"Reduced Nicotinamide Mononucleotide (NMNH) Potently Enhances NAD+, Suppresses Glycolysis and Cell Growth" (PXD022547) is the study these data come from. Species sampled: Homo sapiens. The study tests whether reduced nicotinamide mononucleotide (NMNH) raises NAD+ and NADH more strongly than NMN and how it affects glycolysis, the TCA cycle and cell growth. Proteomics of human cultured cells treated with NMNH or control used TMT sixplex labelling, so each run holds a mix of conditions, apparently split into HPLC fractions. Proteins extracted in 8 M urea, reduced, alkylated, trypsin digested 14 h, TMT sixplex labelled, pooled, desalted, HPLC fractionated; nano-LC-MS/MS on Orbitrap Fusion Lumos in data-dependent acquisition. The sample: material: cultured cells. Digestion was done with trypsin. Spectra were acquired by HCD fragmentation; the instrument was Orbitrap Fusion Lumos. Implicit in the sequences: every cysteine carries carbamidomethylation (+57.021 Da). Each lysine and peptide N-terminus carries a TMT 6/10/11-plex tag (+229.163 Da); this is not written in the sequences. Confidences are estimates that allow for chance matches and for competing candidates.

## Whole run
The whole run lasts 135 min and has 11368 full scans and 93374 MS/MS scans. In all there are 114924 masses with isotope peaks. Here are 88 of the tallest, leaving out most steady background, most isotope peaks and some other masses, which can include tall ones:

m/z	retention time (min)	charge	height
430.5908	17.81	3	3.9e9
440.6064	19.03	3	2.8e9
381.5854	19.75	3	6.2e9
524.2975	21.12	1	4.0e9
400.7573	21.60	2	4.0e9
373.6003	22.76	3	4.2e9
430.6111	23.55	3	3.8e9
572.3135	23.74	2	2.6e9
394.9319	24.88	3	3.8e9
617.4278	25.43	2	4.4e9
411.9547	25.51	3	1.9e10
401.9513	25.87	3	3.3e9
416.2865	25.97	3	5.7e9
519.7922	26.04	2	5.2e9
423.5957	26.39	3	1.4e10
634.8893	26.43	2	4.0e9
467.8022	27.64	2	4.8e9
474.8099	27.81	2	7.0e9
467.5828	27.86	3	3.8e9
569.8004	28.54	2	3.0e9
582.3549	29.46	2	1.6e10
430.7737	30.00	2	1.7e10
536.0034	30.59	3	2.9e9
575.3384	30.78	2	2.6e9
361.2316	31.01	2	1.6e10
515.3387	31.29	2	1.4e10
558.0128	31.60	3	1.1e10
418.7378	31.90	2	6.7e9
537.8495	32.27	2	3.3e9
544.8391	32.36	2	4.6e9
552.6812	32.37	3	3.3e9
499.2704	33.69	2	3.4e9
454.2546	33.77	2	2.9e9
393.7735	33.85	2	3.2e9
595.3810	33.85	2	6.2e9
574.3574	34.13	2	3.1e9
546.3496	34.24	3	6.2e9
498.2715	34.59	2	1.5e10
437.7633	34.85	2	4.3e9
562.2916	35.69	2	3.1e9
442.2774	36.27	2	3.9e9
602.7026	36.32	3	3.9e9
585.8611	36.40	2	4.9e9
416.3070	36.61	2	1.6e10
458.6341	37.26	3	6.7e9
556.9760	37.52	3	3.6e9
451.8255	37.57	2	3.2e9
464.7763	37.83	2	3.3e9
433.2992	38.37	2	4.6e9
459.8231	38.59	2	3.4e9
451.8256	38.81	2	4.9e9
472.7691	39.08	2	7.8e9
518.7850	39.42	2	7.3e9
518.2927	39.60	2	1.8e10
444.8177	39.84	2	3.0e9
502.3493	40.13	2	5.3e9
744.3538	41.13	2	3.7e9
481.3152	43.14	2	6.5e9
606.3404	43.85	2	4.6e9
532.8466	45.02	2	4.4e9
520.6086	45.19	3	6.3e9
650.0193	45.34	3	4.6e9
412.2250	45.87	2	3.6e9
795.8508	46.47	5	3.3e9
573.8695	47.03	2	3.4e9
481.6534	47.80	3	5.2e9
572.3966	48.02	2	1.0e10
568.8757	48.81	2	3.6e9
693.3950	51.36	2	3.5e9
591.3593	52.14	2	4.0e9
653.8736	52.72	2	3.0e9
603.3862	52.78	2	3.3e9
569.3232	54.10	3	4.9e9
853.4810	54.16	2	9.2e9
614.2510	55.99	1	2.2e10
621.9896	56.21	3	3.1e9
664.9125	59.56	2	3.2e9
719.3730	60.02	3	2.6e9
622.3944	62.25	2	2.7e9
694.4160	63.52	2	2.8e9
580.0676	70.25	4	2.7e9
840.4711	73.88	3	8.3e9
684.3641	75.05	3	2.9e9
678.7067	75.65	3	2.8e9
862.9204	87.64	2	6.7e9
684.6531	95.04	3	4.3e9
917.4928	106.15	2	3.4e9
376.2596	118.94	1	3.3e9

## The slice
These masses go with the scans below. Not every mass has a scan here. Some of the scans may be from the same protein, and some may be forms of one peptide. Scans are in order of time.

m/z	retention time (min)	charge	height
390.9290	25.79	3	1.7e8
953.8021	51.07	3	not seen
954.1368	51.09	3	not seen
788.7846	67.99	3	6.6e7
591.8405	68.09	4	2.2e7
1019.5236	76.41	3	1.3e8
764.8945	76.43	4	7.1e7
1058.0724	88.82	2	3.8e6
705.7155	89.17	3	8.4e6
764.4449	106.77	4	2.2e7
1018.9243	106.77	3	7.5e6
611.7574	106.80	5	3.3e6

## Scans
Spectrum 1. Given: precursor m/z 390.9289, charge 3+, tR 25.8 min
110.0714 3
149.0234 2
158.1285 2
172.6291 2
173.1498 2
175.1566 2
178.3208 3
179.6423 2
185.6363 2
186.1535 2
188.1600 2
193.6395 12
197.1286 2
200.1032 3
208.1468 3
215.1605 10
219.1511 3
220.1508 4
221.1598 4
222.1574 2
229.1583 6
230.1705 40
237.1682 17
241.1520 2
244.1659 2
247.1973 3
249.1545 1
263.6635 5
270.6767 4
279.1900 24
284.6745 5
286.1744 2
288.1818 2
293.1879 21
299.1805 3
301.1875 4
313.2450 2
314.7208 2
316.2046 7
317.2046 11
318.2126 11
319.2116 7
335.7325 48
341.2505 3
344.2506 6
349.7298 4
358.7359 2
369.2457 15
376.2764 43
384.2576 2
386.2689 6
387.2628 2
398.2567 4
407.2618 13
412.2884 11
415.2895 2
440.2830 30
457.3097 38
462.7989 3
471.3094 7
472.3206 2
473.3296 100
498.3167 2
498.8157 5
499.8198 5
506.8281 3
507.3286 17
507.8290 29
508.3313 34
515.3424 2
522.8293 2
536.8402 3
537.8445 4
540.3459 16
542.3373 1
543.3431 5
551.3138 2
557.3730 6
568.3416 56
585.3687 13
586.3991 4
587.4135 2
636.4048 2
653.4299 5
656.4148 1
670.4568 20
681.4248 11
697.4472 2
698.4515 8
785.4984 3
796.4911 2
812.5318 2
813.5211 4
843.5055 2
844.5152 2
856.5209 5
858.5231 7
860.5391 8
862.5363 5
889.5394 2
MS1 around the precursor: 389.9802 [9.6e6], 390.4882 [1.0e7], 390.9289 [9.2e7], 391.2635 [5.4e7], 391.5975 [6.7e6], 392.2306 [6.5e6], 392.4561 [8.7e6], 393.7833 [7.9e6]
Best match: ARAVAPK (0.45)
Assigned peaks: [(220.1508, "b2-H2O++"), (229.1583, "b2++"), (230.1705, "cleaved tag"), (237.1682, "y2++"), (349.7298, "b5++"), (376.2764, "y1"), (398.2567, "b6++"), (440.2830, "b2-NH3"), (457.3097, "b2"), (473.3296, "y2"), (670.4568, "a5"), (681.4248, "b5-NH3"), (697.4472, "y5-NH3"), (698.4515, "b5")]

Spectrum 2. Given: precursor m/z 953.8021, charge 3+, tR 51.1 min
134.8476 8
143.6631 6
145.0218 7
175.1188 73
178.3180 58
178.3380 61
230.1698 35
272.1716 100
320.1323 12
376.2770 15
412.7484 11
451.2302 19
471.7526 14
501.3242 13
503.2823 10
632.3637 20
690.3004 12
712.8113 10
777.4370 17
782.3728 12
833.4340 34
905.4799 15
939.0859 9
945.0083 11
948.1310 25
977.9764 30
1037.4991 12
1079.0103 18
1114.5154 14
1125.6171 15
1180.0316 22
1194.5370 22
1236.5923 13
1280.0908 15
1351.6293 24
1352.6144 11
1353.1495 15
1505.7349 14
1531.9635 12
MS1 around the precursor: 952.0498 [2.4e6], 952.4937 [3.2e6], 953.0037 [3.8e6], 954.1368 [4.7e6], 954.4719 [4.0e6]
Best match: ASIMASDCEPALNQAEGRNPTLER (0.90)
Source protein: Neurochondrin (NCDN, Q9UBB6)
Assigned peaks: [(175.1188, "y1"), (230.1698, "cleaved tag"), (471.7526, "y8++"), (501.3242, "b3"), (632.3637, "b4"), (833.4340, "y15++"), (948.1310, "precursor-NH3+++"), (977.9764, "y17++"), (1079.0103, "y19++"), (1114.5154, "y20++"), (1180.0316, "y21++"), (1194.5370, "b9"), (1236.5923, "y22++"), (1280.0908, "y23++")]

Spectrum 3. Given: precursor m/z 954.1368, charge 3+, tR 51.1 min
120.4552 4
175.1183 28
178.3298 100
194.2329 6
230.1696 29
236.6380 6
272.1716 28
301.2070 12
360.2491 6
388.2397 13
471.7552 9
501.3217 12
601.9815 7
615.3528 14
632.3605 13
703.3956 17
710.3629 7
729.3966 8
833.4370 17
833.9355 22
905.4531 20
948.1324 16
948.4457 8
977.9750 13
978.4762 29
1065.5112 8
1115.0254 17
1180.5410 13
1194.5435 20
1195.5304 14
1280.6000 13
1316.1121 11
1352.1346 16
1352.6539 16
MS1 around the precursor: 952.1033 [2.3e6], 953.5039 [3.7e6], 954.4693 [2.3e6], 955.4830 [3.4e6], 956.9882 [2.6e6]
Best match: ASIMASDCEPALNQAEGRNPTLER via the M+1 peak (0.99)
Source protein: Neurochondrin (NCDN, Q9UBB6)
Assigned peaks: [(175.1183, "y1"), (230.1696, "cleaved tag"), (301.2070, "b1"), (360.2491, "a2"), (388.2397, "b2"), (471.7552, "y8++"), (501.3217, "b3"), (615.3528, "y5"), (632.3605, "b4"), (703.3956, "b5"), (729.3966, "y6"), (833.4370, "y15++"), (833.9355, "y15++ 13C"), (905.4531, "b7"), (948.1324, "precursor-NH3+++"), (977.9750, "y17++"), (978.4762, "y17++ 13C"), (1065.5112, "b8"), (1194.5435, "b9")]

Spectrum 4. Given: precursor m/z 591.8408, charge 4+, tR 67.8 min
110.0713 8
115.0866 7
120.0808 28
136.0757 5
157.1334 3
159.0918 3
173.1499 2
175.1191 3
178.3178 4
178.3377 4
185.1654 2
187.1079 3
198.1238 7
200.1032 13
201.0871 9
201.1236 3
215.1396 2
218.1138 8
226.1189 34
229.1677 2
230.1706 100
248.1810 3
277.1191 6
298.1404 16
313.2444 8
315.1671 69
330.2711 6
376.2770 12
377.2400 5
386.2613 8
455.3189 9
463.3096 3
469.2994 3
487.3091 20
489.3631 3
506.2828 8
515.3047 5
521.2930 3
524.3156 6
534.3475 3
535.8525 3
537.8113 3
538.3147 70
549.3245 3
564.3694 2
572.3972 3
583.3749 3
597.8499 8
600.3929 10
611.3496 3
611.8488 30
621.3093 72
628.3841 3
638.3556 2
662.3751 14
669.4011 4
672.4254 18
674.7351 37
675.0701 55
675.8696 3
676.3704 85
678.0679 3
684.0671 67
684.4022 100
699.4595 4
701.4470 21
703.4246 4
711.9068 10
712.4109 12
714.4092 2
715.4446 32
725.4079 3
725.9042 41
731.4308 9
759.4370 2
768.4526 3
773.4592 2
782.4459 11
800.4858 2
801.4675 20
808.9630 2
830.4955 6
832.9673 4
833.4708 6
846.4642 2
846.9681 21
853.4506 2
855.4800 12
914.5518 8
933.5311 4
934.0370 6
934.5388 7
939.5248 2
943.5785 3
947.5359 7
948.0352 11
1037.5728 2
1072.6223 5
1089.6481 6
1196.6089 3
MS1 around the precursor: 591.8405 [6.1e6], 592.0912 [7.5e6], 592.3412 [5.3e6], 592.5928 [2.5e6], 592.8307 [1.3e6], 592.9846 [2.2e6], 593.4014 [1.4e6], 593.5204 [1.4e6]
Best match: FEDPKFEVIEKPQA (0.99)
Source protein: ATP synthase peripheral stalk subunit F6, mitochondrial (ATP5PF, P18859)
Assigned peaks: [(120.0808, "F immonium"), (198.1238, "int PQ-CO"), (200.1032, "y2-H2O"), (201.0871, "y2-NH3"), (218.1138, "y2"), (226.1189, "int PQ"), (230.1706, "cleaved tag"), (277.1191, "int FE"), (298.1404, "y3-NH3"), (315.1671, "y3"), (377.2400, "b1"), (455.3189, "int PK"), (469.2994, "int EK-H2O"), (487.3091, "int EK"), (506.2828, "b2"), (538.3147, "b5++"), (583.3749, "int KPQ"), (600.3929, "int IEK"), (611.8488, "b6++"), (621.3093, "b3"), (672.4254, "y4"), (676.3704, "b7++"), (684.0671, "b11+++"), (684.4022, "b11+++ 13C"), (699.4595, "int VIEK"), (725.9042, "b8++"), (731.4308, "int PKFE"), (782.4459, "b9++"), (801.4675, "y5"), (830.4955, "int PKFEV"), (846.9681, "b10++"), (914.5518, "y6"), (943.5785, "int PKFEVI")]

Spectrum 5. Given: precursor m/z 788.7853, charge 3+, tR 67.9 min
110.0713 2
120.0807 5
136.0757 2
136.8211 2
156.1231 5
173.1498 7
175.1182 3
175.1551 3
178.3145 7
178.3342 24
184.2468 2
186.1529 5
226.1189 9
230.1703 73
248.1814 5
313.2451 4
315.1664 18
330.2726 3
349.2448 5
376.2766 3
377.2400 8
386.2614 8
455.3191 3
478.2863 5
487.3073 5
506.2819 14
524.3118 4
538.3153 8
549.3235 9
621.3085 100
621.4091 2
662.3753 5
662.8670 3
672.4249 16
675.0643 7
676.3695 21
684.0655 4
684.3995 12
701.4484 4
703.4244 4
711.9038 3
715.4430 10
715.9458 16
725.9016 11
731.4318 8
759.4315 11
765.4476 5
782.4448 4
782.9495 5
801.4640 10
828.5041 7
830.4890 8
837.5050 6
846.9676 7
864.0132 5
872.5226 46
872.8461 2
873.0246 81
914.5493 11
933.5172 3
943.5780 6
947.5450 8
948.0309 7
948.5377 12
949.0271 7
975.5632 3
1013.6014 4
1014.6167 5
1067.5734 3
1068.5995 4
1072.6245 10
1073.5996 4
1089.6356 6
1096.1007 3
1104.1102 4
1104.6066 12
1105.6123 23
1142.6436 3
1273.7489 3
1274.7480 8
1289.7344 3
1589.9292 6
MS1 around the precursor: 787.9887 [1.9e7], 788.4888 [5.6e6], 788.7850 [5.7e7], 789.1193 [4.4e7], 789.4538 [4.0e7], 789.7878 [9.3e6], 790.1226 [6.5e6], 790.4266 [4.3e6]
The same neutral mass as scan 4, in a different charge state and at about the same time. Shared peaks include that scan's b7++, b8++, b9++, b10++, y3, y4, y5 and y6.
Best match: FEDPKFEVIEKPQA (0.99)
Source protein: ATP synthase peripheral stalk subunit F6, mitochondrial (ATP5PF, P18859)
Assigned peaks: [(120.0807, "F immonium"), (230.1703, "cleaved tag"), (315.1664, "y3"), (349.2448, "a1"), (377.2400, "b1"), (478.2863, "a2"), (506.2819, "b2"), (538.3153, "b5++"), (621.3085, "b3"), (672.4249, "y4"), (676.3695, "b7++"), (725.9016, "b8++"), (731.4318, "int PKFE"), (782.4448, "b9++"), (782.9495, "b9++ 13C"), (801.4640, "y5"), (846.9676, "b10++"), (864.0132, "y11-NH3++"), (872.5226, "y11++"), (873.0246, "y11++ 13C"), (914.5493, "y6"), (943.5780, "int PKFEVI"), (1289.7344, "y9")]

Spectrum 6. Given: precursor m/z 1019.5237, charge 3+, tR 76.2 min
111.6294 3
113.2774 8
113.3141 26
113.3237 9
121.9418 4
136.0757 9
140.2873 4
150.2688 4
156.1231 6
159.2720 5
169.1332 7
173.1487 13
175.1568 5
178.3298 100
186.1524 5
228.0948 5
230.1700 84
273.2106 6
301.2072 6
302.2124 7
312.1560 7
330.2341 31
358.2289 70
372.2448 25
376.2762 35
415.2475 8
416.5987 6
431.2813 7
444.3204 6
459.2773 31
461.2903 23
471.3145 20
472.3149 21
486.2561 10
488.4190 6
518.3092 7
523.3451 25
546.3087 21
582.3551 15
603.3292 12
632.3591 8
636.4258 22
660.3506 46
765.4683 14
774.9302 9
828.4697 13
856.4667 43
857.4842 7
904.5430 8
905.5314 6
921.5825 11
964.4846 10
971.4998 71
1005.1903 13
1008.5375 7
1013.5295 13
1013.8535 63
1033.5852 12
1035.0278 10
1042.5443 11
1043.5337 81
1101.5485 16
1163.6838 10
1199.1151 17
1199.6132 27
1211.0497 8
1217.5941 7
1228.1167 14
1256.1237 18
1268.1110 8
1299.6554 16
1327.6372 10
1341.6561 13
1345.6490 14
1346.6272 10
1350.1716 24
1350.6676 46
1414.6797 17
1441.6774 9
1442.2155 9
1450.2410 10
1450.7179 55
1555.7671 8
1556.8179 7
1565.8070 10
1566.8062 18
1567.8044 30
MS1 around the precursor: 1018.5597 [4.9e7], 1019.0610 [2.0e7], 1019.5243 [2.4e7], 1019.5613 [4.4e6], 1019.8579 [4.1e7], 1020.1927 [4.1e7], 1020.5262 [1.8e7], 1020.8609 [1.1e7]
Best match: QTSGGPVDASSEYQQELERELFK (0.99)
Source protein: ATP synthase peripheral stalk subunit F6, mitochondrial (ATP5PF, P18859)
Assigned peaks: [(136.0757, "Y immonium"), (230.1700, "cleaved tag"), (312.1560, "int PVD"), (330.2341, "a1"), (358.2289, "b1"), (376.2762, "y1"), (431.2813, "a2"), (459.2773, "b2"), (461.2903, "y5++"), (518.3092, "a3"), (523.3451, "y2"), (546.3087, "b3"), (582.3551, "y7++"), (603.3292, "b4"), (632.3591, "a5"), (636.4258, "y3"), (660.3506, "b5"), (765.4683, "y4"), (774.9302, "y10++"), (856.4667, "b7"), (904.5430, "y5-NH3"), (921.5825, "y5"), (964.4846, "y13++"), (971.4998, "b8"), (1013.5295, "precursor-H2O+++"), (1013.8535, "precursor-NH3+++"), (1033.5852, "y6-NH3"), (1035.0278, "y15-NH3++"), (1042.5443, "b9"), (1043.5337, "y15++"), (1163.6838, "y7"), (1199.1151, "y18++"), (1199.6132, "y18++ 13C"), (1211.0497, "b20++"), (1256.1237, "y20++"), (1299.6554, "y21++"), (1327.6372, "b12-H2O"), (1341.6561, "y22-NH3++"), (1345.6490, "b12"), (1350.1716, "y22++"), (1350.6676, "y22++ 13C")]

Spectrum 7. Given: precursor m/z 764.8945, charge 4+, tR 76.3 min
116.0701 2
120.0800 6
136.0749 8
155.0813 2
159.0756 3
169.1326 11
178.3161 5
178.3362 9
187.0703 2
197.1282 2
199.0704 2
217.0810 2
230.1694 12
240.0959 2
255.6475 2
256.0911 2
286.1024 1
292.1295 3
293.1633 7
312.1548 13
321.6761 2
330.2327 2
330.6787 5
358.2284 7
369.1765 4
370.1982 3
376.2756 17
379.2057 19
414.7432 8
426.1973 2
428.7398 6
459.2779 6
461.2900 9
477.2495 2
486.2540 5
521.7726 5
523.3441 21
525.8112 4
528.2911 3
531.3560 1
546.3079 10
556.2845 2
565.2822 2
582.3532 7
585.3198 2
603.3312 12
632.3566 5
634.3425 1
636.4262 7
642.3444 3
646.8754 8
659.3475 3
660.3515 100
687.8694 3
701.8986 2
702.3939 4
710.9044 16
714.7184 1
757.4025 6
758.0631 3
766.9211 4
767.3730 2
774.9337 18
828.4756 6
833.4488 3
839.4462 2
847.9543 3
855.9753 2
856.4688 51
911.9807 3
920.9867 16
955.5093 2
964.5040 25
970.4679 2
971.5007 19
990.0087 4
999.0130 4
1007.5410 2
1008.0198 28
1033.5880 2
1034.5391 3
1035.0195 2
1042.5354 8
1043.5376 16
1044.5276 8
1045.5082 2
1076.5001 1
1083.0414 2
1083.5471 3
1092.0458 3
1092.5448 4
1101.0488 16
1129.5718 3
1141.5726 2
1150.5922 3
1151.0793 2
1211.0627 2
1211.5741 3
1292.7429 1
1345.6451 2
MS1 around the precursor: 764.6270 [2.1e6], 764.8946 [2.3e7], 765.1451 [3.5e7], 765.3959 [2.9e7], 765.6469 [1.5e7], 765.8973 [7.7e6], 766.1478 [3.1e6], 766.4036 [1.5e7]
Same neutral mass as scan 6, at another charge and at about the same time. Shared peaks include scan 6's y1, y2, y3, y5++, y7++, y10++, y13++ and y15++.
Best match: QTSGGPVDASSEYQQELERELFK (0.99)
Source protein: ATP synthase peripheral stalk subunit F6, mitochondrial (ATP5PF, P18859)
Assigned peaks: [(120.0800, "F immonium"), (136.0749, "Y immonium"), (155.0813, "int GP"), (159.0756, "int AS"), (169.1326, "int PV-CO"), (187.0703, "int DA"), (197.1282, "int PV"), (199.0704, "int SE-H2O"), (217.0810, "int SE"), (230.1694, "cleaved tag"), (292.1295, "int YQ"), (312.1548, "int PVD"), (330.2327, "a1"), (358.2284, "b1"), (369.1765, "int GPVD"), (376.2756, "y1"), (459.2779, "b2"), (461.2900, "y5++"), (523.3441, "y2"), (525.8112, "y6++"), (546.3079, "b3"), (582.3532, "y7++"), (585.3198, "b4-H2O"), (603.3312, "b4"), (632.3566, "a5"), (636.4262, "y3"), (642.3444, "b5-H2O"), (646.8754, "y8++"), (660.3515, "b5"), (701.8986, "y9-H2O++"), (702.3939, "y9-NH3++"), (710.9044, "y9++"), (757.4025, "b6"), (774.9337, "y10++"), (828.4756, "a7"), (839.4462, "b7-NH3"), (847.9543, "y11-NH3++"), (856.4688, "b7"), (911.9807, "y12-H2O++"), (920.9867, "y12++"), (964.5040, "y13++"), (971.5007, "b8"), (999.0130, "y14-H2O++"), (1008.0198, "y14++"), (1033.5880, "y6-NH3"), (1034.5391, "y15-H2O++"), (1035.0195, "y15-NH3++"), (1042.5354, "b9"), (1043.5376, "y15++"), (1092.0458, "y16-H2O++"), (1092.5448, "y16-NH3++"), (1101.0488, "y16++"), (1129.5718, "b10"), (1141.5726, "y17-H2O++"), (1150.5922, "y17++"), (1211.0627, "b20++"), (1211.5741, "b20++ 13C"), (1292.7429, "y8"), (1345.6451, "b12")]

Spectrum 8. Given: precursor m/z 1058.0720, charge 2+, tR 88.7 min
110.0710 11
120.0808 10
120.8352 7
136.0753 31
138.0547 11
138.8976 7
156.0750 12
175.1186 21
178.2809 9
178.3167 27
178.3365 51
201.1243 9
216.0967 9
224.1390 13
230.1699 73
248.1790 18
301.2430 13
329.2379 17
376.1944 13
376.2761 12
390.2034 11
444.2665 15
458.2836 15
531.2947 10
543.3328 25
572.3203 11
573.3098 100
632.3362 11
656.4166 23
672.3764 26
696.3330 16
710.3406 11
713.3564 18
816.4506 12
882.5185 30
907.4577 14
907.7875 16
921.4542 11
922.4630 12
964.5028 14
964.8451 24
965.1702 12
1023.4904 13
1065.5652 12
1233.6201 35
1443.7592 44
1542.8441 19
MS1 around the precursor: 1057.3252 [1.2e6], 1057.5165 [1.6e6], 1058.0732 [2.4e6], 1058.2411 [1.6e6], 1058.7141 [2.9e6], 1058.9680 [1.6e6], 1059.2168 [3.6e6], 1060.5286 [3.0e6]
Best match: VEDVPIPIYFPPESQR (0.99)
Source protein: Large ribosomal subunit protein bL28m (MRPL28, Q13084)
Assigned peaks: [(120.0808, "F immonium"), (136.0753, "Y immonium"), (175.1186, "y1"), (216.0967, "int SQ"), (230.1699, "cleaved tag"), (301.2430, "a1"), (329.2379, "b1"), (390.2034, "y3"), (458.2836, "b2"), (573.3098, "b3"), (672.3764, "b4"), (696.3330, "y6-NH3"), (713.3564, "y6"), (882.5185, "b6"), (1023.4904, "y8"), (1233.6201, "y10"), (1443.7592, "y12"), (1542.8441, "y13")]

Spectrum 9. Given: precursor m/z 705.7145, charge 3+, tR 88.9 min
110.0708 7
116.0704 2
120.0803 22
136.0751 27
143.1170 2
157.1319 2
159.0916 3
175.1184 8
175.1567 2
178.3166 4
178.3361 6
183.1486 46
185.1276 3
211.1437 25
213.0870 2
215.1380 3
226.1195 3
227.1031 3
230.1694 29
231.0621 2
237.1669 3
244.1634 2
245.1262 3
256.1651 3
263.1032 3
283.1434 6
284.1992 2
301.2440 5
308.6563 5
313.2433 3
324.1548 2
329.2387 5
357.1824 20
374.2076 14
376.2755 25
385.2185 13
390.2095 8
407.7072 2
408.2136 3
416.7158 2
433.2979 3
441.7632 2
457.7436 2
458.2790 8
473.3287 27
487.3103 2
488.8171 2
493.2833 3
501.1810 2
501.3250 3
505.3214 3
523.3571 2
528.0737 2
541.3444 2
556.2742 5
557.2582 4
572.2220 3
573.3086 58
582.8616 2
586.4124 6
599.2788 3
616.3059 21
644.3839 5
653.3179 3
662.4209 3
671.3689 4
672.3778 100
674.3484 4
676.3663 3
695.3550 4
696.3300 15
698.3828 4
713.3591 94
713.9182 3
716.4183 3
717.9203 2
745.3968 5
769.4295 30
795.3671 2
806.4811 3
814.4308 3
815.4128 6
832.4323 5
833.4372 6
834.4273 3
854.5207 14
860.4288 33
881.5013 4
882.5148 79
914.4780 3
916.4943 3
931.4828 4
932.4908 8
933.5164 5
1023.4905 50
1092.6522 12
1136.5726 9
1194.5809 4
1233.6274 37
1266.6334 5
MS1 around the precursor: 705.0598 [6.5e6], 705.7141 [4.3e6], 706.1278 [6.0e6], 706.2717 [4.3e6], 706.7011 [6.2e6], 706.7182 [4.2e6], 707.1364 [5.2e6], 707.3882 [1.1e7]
Same neutral mass as scan 8, in a different charge state and at about the same time. The peaks in common include that scan's b3, b4, b6, y1, y3, y6, y8 and y10.
Best match: VEDVPIPIYFPPESQR (0.99)
Source protein: Large ribosomal subunit protein bL28m (MRPL28, Q13084)
Assigned peaks: [(120.0803, "F immonium"), (136.0751, "Y immonium"), (175.1184, "y1"), (183.1486, "int PI-CO"), (211.1437, "int PI"), (227.1031, "int PE"), (230.1694, "cleaved tag"), (301.2440, "a1"), (308.6563, "y5++"), (324.1548, "int PPE"), (329.2387, "b1"), (357.1824, "y6++"), (374.2076, "int PIY"), (390.2095, "y3"), (458.2790, "b2"), (573.3086, "b3"), (599.2788, "y5-NH3"), (616.3059, "y5"), (644.3839, "a4"), (672.3778, "b4"), (696.3300, "y6-NH3"), (713.3591, "y6"), (769.4295, "b5"), (854.5207, "a6"), (860.4288, "y7"), (882.5148, "b6"), (1023.4905, "y8"), (1092.6522, "b8"), (1136.5726, "y9"), (1233.6274, "y10")]

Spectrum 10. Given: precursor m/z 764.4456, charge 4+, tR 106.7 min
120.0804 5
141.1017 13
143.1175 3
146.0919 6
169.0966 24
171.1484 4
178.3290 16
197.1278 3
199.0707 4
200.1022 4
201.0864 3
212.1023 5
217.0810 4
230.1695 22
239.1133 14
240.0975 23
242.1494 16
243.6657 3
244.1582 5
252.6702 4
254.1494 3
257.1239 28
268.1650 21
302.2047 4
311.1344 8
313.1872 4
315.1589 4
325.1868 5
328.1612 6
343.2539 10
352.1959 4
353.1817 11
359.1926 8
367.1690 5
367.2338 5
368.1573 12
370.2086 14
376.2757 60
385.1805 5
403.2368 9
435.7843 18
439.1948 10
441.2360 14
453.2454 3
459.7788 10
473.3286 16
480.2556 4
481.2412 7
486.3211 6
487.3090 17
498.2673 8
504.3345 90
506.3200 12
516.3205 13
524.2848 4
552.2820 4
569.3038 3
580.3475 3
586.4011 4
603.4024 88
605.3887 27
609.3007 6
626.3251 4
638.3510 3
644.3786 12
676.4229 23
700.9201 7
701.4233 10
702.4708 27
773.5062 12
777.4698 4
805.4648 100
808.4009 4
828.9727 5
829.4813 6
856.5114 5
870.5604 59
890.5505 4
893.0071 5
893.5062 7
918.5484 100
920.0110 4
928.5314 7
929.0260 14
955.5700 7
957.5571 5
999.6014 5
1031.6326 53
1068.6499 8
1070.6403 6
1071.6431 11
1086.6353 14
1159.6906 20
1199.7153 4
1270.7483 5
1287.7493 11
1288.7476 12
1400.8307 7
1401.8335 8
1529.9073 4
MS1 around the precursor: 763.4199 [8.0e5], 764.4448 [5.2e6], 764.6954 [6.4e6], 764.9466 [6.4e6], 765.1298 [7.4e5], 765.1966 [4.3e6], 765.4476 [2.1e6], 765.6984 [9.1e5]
Best match: IYVAELIQQLQQQALSEPAVVQK (0.99)
Source protein: Large ribosomal subunit protein bL28m (MRPL28, Q13084)
Assigned peaks: [(141.1017, "int PA-CO"), (169.0966, "int PA"), (199.0707, "int SE-H2O"), (200.1022, "int QA"), (201.0864, "int AE"), (217.0810, "int SE"), (230.1695, "cleaved tag"), (242.1494, "int IQ"), (244.1582, "y2-NH3++"), (252.6702, "y2++"), (257.1239, "int QQ"), (268.1650, "int PAV"), (302.2047, "y3++"), (313.1872, "int QAL"), (328.1612, "int QQA"), (343.2539, "b1"), (367.2338, "int PAVV"), (370.2086, "int IQQ"), (376.2757, "y1"), (385.1805, "int QQQ"), (435.7843, "y6++"), (486.3211, "y2-H2O"), (487.3090, "y2-NH3"), (498.2673, "int QQLQ"), (504.3345, "y2"), (506.3200, "b2"), (603.4024, "y3"), (605.3887, "b3"), (676.4229, "b4"), (702.4708, "y4"), (773.5062, "y5"), (777.4698, "a5"), (805.4648, "b5"), (870.5604, "y6"), (890.5505, "a6"), (918.5484, "b6"), (999.6014, "y7"), (1031.6326, "b7"), (1086.6353, "y8"), (1159.6906, "b8"), (1199.7153, "y9"), (1270.7483, "y10"), (1287.7493, "b9"), (1288.7476, "b9 13C"), (1400.8307, "b10"), (1401.8335, "b10 13C")]

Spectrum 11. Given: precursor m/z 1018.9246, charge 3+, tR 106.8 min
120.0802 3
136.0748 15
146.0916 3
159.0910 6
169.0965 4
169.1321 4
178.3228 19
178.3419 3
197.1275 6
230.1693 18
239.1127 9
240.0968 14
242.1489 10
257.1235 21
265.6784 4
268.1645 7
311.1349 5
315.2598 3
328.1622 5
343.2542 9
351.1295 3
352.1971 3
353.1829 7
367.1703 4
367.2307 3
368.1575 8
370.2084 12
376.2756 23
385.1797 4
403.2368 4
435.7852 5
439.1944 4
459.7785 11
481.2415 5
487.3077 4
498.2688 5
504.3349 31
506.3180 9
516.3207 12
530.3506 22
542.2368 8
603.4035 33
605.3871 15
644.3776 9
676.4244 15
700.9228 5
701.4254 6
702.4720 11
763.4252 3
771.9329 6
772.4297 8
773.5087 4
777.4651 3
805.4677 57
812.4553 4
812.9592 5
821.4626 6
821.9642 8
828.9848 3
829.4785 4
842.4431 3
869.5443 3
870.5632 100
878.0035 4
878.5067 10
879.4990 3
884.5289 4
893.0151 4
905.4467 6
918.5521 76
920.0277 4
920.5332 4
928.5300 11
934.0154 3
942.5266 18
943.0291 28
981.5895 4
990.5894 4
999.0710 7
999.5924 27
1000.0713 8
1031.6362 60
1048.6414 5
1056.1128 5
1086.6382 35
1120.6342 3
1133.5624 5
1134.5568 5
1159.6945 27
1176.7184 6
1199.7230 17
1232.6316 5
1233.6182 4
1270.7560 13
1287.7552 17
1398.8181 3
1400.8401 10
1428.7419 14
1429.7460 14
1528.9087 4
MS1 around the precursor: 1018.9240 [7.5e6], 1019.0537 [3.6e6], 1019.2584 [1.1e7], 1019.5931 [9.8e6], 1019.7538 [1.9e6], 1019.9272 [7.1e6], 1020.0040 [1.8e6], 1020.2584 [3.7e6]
The same neutral mass as scan 10, in a different charge state and at about the same time. Recurring here: scan 10's y3, y4, y5, y6, y6++, y8, y9 and y10.
Best match: IYVAELIQQLQQQALSEPAVVQK (0.99)
Source protein: Large ribosomal subunit protein bL28m (MRPL28, Q13084)
Assigned peaks: [(136.0748, "Y immonium"), (169.0965, "int PA"), (230.1693, "cleaved tag"), (242.1489, "int IQ"), (257.1235, "int QQ"), (268.1645, "int PAV"), (315.2598, "a1"), (328.1622, "int QQA"), (343.2542, "b1"), (370.2084, "int IQQ"), (376.2756, "y1"), (435.7852, "y6++"), (487.3077, "y2-NH3"), (498.2688, "int QQLQ"), (504.3349, "y2"), (506.3180, "b2"), (603.4035, "y3"), (605.3871, "b3"), (676.4244, "b4"), (702.4720, "y4"), (773.5087, "y5"), (805.4677, "b5"), (870.5632, "y6"), (918.5521, "b6"), (981.5895, "y7-H2O"), (1031.6362, "b7"), (1086.6382, "y8"), (1159.6945, "b8"), (1199.7230, "y9"), (1270.7560, "y10"), (1287.7552, "b9"), (1398.8181, "y11"), (1400.8401, "b10"), (1528.9087, "b11")]

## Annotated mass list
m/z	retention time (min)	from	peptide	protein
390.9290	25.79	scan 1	ARAVAPK (only a guess)	-
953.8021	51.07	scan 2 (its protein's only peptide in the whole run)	ASIMASDCEPALNQAEGRNPTLER	NCDN (rests on one peptide)
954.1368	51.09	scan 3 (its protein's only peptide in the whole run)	ASIMASDCEPALNQAEGRNPTLER via the M+1 peak	NCDN (rests on one peptide)
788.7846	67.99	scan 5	FEDPKFEVIEKPQA	ATP5PF
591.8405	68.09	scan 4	FEDPKFEVIEKPQA	ATP5PF
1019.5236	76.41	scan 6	QTSGGPVDASSEYQQELERELFK	ATP5PF
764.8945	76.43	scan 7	QTSGGPVDASSEYQQELERELFK	ATP5PF
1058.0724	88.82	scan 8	VEDVPIPIYFPPESQR	MRPL28
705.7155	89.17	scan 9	VEDVPIPIYFPPESQR	MRPL28
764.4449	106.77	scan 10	IYVAELIQQLQQQALSEPAVVQK	MRPL28
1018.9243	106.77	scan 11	IYVAELIQQLQQQALSEPAVVQK	MRPL28
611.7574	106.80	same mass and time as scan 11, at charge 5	IYVAELIQQLQQQALSEPAVVQK	MRPL28

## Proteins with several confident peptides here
- Scans 4, 5, 6 and 7: 2 peptides of ATP synthase peripheral stalk subunit F6, mitochondrial (ATP5PF, P18859). These scans cover residues 55-77 and 95-108 of its 108 residues.
- Scans 8, 9, 10 and 11: 2 peptides of Large ribosomal subunit protein bL28m (MRPL28, Q13084). These scans cover residues 62-77 and 229-251 of its 256 residues.